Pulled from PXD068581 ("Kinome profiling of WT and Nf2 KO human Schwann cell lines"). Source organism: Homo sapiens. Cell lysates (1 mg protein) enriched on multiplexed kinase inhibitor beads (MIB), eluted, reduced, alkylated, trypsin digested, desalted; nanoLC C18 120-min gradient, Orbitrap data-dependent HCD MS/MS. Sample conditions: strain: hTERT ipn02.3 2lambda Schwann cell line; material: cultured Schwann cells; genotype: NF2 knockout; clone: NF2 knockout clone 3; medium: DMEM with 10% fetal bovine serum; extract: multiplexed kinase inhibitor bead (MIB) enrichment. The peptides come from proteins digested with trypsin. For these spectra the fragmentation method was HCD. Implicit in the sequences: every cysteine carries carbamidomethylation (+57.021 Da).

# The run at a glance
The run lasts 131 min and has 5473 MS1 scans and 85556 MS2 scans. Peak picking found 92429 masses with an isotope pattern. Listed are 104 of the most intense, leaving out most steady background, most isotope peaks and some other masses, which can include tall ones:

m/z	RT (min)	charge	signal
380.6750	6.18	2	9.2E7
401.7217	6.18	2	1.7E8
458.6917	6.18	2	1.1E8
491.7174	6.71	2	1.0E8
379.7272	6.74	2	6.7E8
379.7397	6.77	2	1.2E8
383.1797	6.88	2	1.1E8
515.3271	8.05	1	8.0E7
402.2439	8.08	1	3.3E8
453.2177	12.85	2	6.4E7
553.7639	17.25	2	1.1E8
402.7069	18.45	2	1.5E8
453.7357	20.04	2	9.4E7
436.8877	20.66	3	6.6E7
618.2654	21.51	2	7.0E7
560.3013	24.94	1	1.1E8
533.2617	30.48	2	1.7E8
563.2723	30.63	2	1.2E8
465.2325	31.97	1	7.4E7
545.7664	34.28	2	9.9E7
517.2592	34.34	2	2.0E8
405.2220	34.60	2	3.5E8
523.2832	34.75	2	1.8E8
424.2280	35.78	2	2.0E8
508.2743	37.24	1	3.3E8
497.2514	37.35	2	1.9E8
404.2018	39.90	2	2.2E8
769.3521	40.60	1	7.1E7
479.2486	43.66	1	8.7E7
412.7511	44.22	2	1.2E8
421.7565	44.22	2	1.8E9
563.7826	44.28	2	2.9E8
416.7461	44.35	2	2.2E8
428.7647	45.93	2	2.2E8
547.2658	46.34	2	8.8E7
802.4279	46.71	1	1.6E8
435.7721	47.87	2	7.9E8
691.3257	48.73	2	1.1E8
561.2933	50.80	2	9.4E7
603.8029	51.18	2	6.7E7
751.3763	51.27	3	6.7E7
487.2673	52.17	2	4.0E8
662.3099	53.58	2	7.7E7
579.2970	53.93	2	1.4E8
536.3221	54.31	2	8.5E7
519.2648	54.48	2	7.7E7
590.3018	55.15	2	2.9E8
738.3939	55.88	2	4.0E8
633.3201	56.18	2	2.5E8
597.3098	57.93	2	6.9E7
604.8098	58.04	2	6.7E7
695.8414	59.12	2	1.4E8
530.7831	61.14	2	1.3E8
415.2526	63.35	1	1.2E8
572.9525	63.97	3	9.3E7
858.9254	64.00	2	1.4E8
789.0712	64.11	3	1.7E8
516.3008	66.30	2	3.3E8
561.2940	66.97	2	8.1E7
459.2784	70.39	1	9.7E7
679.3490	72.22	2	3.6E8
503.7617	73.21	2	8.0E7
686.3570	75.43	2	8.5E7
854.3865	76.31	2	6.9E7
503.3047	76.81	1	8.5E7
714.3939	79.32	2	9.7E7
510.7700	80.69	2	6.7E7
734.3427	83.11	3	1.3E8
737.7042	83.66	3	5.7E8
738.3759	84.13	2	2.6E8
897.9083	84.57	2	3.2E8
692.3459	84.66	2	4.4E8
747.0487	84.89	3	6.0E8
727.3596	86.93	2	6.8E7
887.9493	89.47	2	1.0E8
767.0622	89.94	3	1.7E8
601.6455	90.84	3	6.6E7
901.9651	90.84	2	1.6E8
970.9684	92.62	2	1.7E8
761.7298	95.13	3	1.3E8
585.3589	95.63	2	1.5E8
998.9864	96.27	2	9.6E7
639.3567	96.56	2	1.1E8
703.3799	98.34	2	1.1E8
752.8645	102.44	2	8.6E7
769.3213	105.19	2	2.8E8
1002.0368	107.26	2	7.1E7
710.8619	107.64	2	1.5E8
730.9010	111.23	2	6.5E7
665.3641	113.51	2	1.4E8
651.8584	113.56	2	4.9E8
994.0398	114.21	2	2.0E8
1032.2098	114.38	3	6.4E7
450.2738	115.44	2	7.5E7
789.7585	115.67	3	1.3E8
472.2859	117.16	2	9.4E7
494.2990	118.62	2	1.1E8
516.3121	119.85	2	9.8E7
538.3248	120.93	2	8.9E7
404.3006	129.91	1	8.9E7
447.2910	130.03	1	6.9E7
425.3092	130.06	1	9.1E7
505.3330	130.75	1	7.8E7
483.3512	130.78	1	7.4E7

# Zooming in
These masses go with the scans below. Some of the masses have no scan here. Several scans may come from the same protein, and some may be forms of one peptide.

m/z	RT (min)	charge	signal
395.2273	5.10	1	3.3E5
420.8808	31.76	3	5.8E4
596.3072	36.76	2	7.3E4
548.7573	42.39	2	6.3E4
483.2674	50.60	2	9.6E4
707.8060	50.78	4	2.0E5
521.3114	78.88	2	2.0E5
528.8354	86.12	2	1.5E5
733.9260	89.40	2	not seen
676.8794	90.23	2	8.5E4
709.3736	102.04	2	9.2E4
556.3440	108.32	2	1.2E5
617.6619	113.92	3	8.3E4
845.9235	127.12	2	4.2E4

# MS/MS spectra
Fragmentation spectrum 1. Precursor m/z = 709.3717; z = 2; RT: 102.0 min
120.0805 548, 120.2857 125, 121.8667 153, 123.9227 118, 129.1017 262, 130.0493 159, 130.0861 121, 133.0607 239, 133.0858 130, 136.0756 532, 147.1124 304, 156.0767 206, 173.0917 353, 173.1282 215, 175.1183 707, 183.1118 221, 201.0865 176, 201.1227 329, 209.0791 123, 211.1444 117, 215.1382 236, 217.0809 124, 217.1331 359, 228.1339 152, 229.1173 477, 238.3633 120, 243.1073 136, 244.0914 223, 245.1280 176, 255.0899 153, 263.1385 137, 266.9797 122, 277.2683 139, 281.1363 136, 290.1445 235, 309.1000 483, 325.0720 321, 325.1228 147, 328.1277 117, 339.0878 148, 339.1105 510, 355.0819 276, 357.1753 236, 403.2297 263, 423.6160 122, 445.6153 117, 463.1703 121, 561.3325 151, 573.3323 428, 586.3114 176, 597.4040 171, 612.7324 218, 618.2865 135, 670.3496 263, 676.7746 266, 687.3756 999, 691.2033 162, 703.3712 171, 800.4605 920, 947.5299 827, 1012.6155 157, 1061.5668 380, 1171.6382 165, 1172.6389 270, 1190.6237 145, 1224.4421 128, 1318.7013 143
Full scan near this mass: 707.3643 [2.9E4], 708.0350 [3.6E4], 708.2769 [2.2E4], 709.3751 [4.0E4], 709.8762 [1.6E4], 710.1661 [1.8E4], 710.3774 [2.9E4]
Rank 1: LDQNFLNGIIDR
Confidence in the match: almost certain, 99%
Interpreted peaks: 175.1183: y1+; 290.1445: y2+; 403.2297: y3+; 573.3323: y5+; 687.3756: y6+; 800.4605: y7+; 947.5299: y8+; 1061.5668: y9+; 229.1173: b2+; 357.1753: b3+; 618.2865: b5+; 670.3496: y6-NH3+; 586.3114: y10-H2O++; 201.1227: a2+; 228.1339: int(LN); 243.1073: int(QN); 244.0914: int(DQ); 120.0805: F immonium

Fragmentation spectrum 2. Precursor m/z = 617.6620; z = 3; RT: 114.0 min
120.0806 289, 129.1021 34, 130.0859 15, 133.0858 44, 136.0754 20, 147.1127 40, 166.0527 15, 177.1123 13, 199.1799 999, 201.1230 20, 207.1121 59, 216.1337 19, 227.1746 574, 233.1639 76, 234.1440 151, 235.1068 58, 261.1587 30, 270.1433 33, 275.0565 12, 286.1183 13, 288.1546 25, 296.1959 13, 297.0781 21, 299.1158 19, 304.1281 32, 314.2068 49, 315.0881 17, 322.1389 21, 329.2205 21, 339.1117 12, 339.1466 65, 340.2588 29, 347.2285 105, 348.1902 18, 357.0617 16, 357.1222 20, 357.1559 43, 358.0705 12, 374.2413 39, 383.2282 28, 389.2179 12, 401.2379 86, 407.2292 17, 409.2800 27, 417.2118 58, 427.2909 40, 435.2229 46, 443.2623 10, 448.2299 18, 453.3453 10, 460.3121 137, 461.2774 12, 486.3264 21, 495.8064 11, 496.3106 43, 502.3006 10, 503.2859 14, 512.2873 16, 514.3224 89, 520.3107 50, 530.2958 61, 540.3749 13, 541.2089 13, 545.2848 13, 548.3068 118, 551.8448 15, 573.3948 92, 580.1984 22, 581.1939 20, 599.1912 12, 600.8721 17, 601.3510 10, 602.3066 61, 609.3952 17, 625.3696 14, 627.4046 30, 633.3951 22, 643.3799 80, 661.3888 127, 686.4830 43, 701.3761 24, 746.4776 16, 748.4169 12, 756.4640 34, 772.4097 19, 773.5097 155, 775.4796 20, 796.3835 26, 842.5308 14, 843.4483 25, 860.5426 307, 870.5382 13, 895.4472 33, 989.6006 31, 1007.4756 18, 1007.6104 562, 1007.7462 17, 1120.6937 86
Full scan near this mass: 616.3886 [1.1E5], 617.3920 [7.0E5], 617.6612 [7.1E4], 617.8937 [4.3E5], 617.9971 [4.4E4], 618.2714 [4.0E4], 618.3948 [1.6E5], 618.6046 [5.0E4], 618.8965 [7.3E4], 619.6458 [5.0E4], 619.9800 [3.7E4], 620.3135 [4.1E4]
Rank 1: APGAEAAVEVLAAVGPCLR
Confidence in the match: more likely than not, 70%
Interpreted peaks: 448.2299: y3+; 545.2848: y4+; 602.3066: y5+; 701.3761: y6+; 772.4097: y7+; 843.4483: y8+; 796.3835: b9+; 895.4472: b10+

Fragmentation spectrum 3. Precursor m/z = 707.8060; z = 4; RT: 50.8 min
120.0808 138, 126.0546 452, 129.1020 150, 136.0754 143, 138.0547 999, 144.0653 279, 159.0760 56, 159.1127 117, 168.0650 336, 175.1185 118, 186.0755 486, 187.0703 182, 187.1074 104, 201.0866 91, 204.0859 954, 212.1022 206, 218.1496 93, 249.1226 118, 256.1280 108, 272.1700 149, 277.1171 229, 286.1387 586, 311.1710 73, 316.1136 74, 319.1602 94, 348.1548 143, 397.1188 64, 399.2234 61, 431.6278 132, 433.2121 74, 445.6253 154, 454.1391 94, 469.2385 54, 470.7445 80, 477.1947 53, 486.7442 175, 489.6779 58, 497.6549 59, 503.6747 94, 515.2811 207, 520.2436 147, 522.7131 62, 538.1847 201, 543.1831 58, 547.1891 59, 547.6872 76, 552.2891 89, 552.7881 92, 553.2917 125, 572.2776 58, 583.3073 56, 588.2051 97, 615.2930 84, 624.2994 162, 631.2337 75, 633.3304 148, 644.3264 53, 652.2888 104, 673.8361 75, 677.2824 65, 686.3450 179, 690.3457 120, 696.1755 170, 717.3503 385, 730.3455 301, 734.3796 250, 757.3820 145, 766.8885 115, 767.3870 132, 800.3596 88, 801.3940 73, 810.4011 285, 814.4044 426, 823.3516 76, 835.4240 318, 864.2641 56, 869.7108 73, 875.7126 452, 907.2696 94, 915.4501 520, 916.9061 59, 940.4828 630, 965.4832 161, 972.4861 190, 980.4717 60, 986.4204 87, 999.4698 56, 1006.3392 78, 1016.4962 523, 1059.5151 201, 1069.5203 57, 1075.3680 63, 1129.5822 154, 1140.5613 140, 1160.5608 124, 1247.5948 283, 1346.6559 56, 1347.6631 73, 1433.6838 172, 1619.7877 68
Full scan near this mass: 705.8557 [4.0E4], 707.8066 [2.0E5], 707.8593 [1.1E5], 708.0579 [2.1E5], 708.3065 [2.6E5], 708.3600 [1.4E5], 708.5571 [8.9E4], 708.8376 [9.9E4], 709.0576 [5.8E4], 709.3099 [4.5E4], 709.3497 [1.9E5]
Rank 1: unidentified

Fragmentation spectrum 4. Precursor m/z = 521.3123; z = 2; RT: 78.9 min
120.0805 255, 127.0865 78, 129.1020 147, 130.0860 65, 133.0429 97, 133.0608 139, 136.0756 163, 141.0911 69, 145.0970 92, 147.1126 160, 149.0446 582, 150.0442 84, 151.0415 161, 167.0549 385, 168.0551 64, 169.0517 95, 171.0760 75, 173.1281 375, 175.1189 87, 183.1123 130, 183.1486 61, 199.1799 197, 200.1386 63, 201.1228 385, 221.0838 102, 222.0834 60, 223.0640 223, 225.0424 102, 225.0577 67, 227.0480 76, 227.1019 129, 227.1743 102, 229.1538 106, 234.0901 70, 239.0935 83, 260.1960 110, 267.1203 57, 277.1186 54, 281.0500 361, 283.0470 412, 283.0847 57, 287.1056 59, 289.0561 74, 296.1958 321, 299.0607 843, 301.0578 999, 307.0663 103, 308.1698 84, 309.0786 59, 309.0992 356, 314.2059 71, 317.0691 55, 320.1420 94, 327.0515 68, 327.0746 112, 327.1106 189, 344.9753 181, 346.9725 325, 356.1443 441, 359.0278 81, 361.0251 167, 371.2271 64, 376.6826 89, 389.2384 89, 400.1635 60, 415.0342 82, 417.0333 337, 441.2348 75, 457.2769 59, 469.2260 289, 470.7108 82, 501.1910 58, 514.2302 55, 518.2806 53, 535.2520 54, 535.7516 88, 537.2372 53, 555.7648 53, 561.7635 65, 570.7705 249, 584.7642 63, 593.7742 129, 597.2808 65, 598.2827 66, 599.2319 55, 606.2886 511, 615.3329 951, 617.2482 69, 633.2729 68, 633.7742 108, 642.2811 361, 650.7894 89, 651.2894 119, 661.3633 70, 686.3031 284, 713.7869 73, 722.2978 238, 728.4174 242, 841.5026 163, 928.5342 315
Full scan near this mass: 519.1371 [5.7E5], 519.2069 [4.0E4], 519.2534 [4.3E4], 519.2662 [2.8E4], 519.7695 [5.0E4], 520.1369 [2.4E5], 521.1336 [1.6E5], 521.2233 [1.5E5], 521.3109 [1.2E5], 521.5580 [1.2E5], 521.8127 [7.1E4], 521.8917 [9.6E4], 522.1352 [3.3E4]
Rank 1: ISLLPEEIK
Confidence in the match: almost certain, 99%
Interpreted peaks: 147.1126: y1+; 260.1960: y2+; 389.2384: y3+; 518.2806: y4+; 615.3329: y5+; 308.1698: y5++; 728.4174: y6+; 841.5026: y7+; 928.5342: y8+; 201.1228: b2+; 314.2059: b3+; 129.1020: y1-H2O+; 130.0860: y1-NH3+; 371.2271: y3-H2O+; 183.1123: b2-H2O+; 296.1958: b3-H2O+; 173.1281: a2+; 356.1443: int(PEE); 469.2260: int(LPEE)

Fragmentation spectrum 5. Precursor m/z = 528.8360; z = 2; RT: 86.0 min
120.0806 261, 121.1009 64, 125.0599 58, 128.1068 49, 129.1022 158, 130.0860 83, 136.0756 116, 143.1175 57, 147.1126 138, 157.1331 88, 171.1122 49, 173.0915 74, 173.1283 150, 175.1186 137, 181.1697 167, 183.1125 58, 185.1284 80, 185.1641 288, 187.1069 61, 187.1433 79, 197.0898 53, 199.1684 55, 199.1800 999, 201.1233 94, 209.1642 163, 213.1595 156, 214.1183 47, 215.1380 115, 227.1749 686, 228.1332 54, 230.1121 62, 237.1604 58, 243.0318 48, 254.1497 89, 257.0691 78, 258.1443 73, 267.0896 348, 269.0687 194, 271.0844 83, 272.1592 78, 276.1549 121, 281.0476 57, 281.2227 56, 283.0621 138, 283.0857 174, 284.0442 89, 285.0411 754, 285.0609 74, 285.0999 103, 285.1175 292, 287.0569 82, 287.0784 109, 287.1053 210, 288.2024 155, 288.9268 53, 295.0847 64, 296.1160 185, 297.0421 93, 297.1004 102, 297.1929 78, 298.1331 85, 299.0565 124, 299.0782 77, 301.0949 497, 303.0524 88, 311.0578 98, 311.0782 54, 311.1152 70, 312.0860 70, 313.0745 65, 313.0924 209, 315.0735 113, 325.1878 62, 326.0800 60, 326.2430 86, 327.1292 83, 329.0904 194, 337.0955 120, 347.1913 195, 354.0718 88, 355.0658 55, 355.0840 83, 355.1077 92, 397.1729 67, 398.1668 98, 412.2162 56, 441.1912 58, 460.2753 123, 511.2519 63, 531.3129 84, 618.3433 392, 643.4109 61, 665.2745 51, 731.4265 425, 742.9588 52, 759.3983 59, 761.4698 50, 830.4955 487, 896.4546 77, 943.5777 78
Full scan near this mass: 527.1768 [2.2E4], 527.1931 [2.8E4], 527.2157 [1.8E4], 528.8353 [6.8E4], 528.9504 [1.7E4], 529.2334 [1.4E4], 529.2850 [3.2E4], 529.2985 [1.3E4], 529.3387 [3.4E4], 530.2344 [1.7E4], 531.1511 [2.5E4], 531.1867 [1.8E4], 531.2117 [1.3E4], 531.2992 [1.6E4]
Rank 1: LLVLSALAEK
Confidence in the match: almost certain, 99%
Interpreted peaks: 147.1126: y1+; 276.1549: y2+; 347.1913: y3+; 460.2753: y4+; 531.3129: y5+; 618.3433: y6+; 731.4265: y7+; 830.4955: y8+; 943.5777: y9+; 227.1749: b2+; 326.2430: b3+; 129.1022: y1-H2O+; 130.0860: y1-NH3+; 258.1443: y2-H2O+; 209.1642: b2-H2O+; 199.1800: a2+; 254.1497: int(LSA-H2O); 272.1592: int(LSA)

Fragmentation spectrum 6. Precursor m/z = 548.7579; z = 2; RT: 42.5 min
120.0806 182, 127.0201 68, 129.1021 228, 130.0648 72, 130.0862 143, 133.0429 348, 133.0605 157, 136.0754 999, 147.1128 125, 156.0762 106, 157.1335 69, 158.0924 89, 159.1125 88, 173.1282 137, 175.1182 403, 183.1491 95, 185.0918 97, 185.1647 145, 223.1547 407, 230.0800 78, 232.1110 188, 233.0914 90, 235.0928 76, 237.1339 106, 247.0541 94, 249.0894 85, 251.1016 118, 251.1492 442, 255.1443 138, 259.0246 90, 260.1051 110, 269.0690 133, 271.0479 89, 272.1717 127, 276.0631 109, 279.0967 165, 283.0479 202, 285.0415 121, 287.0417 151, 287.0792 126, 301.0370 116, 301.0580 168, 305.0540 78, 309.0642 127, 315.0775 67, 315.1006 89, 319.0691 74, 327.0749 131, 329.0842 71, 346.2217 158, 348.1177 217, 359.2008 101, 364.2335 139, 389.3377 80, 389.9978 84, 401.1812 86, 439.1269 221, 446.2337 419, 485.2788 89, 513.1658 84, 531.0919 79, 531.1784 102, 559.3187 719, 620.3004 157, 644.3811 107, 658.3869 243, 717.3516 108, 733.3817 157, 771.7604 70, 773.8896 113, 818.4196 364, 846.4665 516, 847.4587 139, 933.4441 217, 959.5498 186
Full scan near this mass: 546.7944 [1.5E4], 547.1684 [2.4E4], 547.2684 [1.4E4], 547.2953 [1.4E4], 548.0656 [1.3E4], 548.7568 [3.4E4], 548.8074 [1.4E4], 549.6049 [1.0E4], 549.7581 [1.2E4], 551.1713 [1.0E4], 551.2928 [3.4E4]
Rank 1: YDCVISSPR
Confidence in the match: almost certain, 99%
Interpreted peaks: 175.1182: y1+; 272.1717: y2+; 359.2008: y3+; 446.2337: y4+; 559.3187: y5+; 658.3869: y6+; 818.4196: y7+; 933.4441: y8+; 279.0967: b2+; 439.1269: b3+; 158.0924: y1-NH3+; 255.1443: y2-NH3+; 251.1016: a2+; 133.0429: C(cam) immonium; 136.0754: Y immonium

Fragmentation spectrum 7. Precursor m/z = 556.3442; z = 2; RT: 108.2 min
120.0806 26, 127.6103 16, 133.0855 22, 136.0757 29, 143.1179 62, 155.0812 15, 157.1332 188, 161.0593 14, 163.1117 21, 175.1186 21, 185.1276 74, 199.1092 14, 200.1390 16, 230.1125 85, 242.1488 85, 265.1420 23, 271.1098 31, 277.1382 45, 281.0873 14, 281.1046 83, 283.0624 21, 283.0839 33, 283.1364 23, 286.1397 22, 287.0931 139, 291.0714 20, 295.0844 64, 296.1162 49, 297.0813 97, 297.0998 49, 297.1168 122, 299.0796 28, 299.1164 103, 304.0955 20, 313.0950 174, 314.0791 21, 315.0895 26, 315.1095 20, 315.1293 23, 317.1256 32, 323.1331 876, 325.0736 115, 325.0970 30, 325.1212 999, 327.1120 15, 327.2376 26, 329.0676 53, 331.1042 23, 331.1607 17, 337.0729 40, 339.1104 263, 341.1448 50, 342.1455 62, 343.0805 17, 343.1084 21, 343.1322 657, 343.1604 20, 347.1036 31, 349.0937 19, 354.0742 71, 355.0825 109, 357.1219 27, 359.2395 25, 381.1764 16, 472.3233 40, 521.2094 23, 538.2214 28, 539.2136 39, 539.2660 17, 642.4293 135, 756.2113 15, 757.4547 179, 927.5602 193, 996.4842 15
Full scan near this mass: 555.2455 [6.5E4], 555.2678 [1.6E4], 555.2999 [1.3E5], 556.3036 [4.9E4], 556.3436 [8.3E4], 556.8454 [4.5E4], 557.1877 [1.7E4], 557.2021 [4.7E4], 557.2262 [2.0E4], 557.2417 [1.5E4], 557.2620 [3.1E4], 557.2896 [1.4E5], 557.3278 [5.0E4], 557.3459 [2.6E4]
Rank 1: ALGIDGLLALR
Confidence in the match: almost certain, 99%
Interpreted peaks: 175.1186: y1+; 359.2395: y3+; 472.3233: y4+; 642.4293: y6+; 757.4547: y7+; 927.5602: y9+; 185.1276: b2+; 242.1488: b3+; 157.1332: a2+

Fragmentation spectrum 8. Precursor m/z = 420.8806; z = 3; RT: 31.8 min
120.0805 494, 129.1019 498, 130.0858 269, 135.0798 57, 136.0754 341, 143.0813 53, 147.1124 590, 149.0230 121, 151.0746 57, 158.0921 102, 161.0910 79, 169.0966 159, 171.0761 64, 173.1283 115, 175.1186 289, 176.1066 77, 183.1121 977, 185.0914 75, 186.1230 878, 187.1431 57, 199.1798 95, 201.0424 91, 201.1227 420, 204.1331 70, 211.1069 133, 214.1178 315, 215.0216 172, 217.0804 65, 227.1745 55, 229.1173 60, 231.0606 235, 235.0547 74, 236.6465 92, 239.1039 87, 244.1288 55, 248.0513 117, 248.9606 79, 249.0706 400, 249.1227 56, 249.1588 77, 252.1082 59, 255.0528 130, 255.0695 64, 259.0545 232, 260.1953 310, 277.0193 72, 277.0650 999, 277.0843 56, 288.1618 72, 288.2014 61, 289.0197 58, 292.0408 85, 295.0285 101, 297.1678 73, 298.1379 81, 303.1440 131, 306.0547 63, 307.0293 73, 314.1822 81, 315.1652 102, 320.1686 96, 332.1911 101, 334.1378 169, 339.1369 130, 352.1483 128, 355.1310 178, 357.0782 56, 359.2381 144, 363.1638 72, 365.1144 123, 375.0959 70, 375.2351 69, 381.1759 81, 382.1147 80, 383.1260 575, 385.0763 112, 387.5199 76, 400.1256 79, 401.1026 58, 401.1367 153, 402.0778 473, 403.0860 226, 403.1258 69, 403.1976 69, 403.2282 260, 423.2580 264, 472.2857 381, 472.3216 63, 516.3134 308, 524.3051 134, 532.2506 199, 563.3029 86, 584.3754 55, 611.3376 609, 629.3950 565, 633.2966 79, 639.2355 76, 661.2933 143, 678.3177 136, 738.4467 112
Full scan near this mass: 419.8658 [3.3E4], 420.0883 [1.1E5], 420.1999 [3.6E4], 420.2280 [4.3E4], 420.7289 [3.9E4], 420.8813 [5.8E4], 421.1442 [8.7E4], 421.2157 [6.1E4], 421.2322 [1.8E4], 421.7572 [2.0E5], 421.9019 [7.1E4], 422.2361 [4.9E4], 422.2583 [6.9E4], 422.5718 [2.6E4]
Rank 1: YRPDEQPSLR
Confidence in the match: highly likely, 90%
Interpreted peaks: 175.1186: y1+; 288.2014: y2+; 375.2351: y3+; 472.2857: y4+; 236.6465: y4++; 320.1686: b2+; 532.2506: b4+; 661.2933: b5+; 158.0921: y1-NH3+; 303.1440: b2-NH3+; 633.2966: a5+; 136.0754: Y immonium

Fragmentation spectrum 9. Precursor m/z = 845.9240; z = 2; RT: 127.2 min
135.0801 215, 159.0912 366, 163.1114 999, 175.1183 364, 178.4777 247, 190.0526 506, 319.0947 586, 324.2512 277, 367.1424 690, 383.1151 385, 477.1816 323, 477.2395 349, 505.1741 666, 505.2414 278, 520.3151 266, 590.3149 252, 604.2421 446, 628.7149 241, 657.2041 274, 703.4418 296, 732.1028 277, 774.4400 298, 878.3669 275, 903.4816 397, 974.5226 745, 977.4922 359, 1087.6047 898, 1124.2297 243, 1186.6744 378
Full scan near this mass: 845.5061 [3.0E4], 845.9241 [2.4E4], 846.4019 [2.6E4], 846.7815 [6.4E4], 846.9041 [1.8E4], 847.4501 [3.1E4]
Rank 1: (+42.01)-M(+15.99)EWVLAEALLSQSR
Confidence in the match: almost certain, 99%
Interpreted peaks: 175.1183: y1+; 477.2395: y4+; 774.4400: y7+; 903.4816: y8+; 974.5226: y9+; 1087.6047: y10+; 1186.6744: y11+; 190.0526: b1+; 319.0947: b2+; 505.1741: b3+; 604.2421: b4+; 477.1816: a3+; 159.0912: W immonium

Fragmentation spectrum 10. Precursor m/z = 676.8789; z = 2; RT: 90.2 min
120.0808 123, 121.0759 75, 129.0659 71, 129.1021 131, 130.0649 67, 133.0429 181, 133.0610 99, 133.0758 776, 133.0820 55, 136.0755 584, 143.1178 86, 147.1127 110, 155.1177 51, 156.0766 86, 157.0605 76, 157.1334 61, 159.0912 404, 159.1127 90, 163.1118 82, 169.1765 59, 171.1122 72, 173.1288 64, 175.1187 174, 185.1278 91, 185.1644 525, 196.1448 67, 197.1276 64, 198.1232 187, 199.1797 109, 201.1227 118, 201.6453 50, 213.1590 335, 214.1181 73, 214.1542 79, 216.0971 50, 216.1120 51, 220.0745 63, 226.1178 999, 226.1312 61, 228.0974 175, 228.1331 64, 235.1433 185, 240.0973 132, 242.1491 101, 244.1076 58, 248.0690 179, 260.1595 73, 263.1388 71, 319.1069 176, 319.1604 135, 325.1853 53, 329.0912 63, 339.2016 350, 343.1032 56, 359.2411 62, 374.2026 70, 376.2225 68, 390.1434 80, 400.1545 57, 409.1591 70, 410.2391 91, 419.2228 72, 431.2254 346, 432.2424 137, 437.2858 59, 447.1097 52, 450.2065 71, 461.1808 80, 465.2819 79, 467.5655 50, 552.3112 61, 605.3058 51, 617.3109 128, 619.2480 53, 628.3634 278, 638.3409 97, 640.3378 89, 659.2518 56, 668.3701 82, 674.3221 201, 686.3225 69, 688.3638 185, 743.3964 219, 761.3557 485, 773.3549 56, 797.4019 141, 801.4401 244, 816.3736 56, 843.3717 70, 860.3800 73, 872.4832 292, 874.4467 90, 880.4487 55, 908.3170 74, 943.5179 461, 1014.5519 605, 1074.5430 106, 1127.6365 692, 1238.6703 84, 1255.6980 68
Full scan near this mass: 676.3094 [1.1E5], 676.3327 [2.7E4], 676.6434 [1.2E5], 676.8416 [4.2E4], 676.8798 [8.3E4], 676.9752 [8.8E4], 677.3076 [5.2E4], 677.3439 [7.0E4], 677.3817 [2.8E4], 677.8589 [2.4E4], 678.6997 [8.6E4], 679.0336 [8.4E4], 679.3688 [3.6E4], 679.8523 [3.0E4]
Rank 1: PQLAAALAEEALR
Confidence in the match: almost certain, 99%
Interpreted peaks: 175.1187: y1+; 359.2411: y3+; 688.3638: y6+; 801.4401: y7+; 872.4832: y8+; 943.5179: y9+; 1014.5519: y10+; 1127.6365: y11+; 1255.6980: y12+; 226.1178: b2+; 339.2016: b3+; 410.2391: b4+; 552.3112: b6+; 1238.6703: y12-NH3+; 198.1232: a2+; 668.3701: precursor-NH3++; 214.1181: int(AAA)

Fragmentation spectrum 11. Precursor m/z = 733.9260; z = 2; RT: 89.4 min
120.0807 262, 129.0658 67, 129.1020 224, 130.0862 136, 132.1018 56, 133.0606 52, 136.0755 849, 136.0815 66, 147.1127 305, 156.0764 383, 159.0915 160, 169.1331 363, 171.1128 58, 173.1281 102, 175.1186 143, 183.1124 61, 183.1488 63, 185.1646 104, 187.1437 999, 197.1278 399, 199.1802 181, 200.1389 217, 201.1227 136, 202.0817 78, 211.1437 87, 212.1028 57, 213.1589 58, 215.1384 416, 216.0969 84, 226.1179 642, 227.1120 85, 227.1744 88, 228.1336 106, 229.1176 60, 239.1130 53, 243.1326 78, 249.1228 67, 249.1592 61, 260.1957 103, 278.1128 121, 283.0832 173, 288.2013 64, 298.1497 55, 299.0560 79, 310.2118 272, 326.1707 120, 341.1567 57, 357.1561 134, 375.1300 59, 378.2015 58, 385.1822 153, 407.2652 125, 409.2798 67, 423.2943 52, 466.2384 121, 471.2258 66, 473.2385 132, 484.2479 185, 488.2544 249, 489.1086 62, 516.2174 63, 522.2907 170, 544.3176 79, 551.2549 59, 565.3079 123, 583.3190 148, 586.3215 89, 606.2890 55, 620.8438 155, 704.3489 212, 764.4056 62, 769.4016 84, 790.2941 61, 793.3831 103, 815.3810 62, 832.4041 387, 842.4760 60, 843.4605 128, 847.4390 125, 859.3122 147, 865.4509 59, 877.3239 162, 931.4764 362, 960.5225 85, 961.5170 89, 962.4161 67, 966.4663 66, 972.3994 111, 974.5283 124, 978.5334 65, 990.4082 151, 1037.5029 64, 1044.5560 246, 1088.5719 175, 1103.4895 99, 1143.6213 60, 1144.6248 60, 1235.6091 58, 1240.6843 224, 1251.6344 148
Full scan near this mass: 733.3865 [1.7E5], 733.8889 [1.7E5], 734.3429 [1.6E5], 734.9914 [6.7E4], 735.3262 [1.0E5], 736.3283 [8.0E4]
Rank 1: LLPVLVQCGGAALR
Confidence in the match: almost certain, 99%
Interpreted peaks: 175.1186: y1+; 288.2013: y2+; 544.3176: y6+; 704.3489: y7+; 832.4041: y8+; 931.4764: y9+; 466.2384: y9++; 1044.5560: y10+; 1143.6213: y11+; 1240.6843: y12+; 620.8438: y12++; 227.1744: b2+; 423.2943: b4+; 815.3810: y8-NH3+; 199.1802: a2+; 1144.6248: y11+ isotope
Likely also present: TLYNNQPIDFLK (2+), giving 147.1127: y1+; 215.1384: b2+; 260.1957: y2+; 378.2015: b3+; 407.2652: y3+; 522.2907: y4+; 606.2890: b5+; 974.5283: y8+; 1088.5719: y9+; 1251.6344: y10+

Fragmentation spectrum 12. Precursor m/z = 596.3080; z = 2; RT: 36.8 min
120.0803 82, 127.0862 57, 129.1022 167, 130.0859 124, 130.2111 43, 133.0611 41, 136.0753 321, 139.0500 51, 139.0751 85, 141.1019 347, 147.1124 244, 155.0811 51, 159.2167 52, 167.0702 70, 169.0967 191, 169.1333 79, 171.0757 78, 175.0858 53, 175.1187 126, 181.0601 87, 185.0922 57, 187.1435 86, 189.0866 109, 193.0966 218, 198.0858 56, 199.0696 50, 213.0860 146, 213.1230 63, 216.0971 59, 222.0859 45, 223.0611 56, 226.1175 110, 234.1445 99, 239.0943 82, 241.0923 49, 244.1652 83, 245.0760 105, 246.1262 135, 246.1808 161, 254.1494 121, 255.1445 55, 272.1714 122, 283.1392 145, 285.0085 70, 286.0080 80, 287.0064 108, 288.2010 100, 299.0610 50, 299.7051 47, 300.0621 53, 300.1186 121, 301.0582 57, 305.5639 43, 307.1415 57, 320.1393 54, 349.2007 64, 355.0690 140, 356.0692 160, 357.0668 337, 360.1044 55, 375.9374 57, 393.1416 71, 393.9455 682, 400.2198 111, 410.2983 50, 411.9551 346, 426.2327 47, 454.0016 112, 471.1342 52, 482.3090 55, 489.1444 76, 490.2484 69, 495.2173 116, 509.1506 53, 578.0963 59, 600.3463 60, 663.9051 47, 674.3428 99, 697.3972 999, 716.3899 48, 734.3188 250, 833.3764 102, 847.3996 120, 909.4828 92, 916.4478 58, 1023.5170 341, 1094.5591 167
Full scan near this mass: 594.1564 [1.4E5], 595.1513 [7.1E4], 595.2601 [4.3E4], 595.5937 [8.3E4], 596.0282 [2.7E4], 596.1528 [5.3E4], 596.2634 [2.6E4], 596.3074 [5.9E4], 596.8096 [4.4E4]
Rank 1: PAGGPDPSLQPR
Confidence in the match: almost certain, 99%
Interpreted peaks: 175.1187: y1+; 272.1714: y2+; 600.3463: y5+; 697.3972: y6+; 349.2007: y6++; 909.4828: y8+; 1023.5170: y10+; 1094.5591: y11+; 169.0967: b2+; 226.1175: b3+; 283.1392: b4+; 495.2173: b6+; 255.1445: y2-NH3+; 141.1019: a2+; 300.1186: int(DPS); 426.2327: int(PSLQ)

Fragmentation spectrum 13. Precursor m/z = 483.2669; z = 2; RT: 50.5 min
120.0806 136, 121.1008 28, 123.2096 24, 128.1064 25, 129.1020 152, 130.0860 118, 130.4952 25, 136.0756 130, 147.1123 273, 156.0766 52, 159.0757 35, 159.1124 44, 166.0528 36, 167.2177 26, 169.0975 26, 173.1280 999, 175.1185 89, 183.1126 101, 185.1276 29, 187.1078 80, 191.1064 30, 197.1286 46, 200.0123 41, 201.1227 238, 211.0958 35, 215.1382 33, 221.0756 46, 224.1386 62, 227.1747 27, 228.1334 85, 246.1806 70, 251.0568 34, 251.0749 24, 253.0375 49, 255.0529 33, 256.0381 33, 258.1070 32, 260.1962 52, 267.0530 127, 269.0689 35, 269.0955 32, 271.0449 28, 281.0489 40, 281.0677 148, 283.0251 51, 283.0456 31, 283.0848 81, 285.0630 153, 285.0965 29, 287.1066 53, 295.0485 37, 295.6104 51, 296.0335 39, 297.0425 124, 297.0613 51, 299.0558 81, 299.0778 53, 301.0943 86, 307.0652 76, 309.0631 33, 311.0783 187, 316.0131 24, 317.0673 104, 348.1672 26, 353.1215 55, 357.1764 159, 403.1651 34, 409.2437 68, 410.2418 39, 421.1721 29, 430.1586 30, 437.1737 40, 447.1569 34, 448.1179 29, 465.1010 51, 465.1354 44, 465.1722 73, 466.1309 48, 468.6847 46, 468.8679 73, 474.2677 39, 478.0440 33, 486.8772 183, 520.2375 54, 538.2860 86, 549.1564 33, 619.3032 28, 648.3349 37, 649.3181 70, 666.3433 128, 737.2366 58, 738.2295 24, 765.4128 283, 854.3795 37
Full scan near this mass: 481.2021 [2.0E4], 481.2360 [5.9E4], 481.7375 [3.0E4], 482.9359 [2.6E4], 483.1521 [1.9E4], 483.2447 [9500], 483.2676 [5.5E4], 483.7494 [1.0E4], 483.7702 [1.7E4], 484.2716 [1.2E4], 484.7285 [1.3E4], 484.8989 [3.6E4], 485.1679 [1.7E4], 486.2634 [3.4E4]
Rank 1: SIVQEYVK
Confidence in the match: almost certain, 99%
Interpreted peaks: 147.1123: y1+; 246.1806: y2+; 409.2437: y3+; 538.2860: y4+; 666.3433: y5+; 765.4128: y6+; 201.1227: b2+; 129.1020: y1-H2O+; 130.0860: y1-NH3+; 648.3349: y5-H2O+; 649.3181: y5-NH3+; 183.1126: b2-H2O+; 410.2418: b4-H2O+; 173.1280: a2+; 357.1764: int(VQE); 421.1721: int(QEY); 520.2375: int(VQEY); 136.0756: Y immonium

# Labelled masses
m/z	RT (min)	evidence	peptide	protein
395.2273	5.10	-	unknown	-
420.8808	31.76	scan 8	YRPDEQPSLR	PLOD3
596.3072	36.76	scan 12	PAGGPDPSLQPR	TARBP1
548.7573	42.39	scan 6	YDCVISSPR	PLOD3
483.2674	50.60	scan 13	SIVQEYVK	TARBP1
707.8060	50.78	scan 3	unknown	-
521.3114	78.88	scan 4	ISLLPEEIK	TARBP1
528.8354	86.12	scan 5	LLVLSALAEK	TARBP1
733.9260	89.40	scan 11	LLPVLVQCGGAALR	TARBP1
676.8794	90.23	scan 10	PQLAAALAEEALR	TARBP1
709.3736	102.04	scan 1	LDQNFLNGIIDR	TARBP1
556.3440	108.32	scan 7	ALGIDGLLALR	TARBP1
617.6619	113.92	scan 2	APGAEAAVEVLAAVGPCLR (uncertain)	TARBP1, if the peptide is right
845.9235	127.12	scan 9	(+42.01)-M(+15.99)EWVLAEALLSQSR	TARBP1

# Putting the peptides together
- Scans 1, 4, 5, 7, 9, 10, 11, 12 and 13: 9 peptides of tRNA (guanosine(18)-2'-O)-methyltransferase TARBP1 (TARBP1, Q13395). These scans cover residues 1-14, 80-91, 114-126, 195-208, 230-239, 458-466, 502-512, 608-615 and 1183-1194 of its 1621 residues. Scan 2 may belong here too.
- Scans 6 and 8: 2 peptides of Multifunctional procollagen lysine hydroxylase and glycosyltransferase LH3 (PLOD3, O60568). These scans cover residues 656-665 and 696-704 of its 738 residues.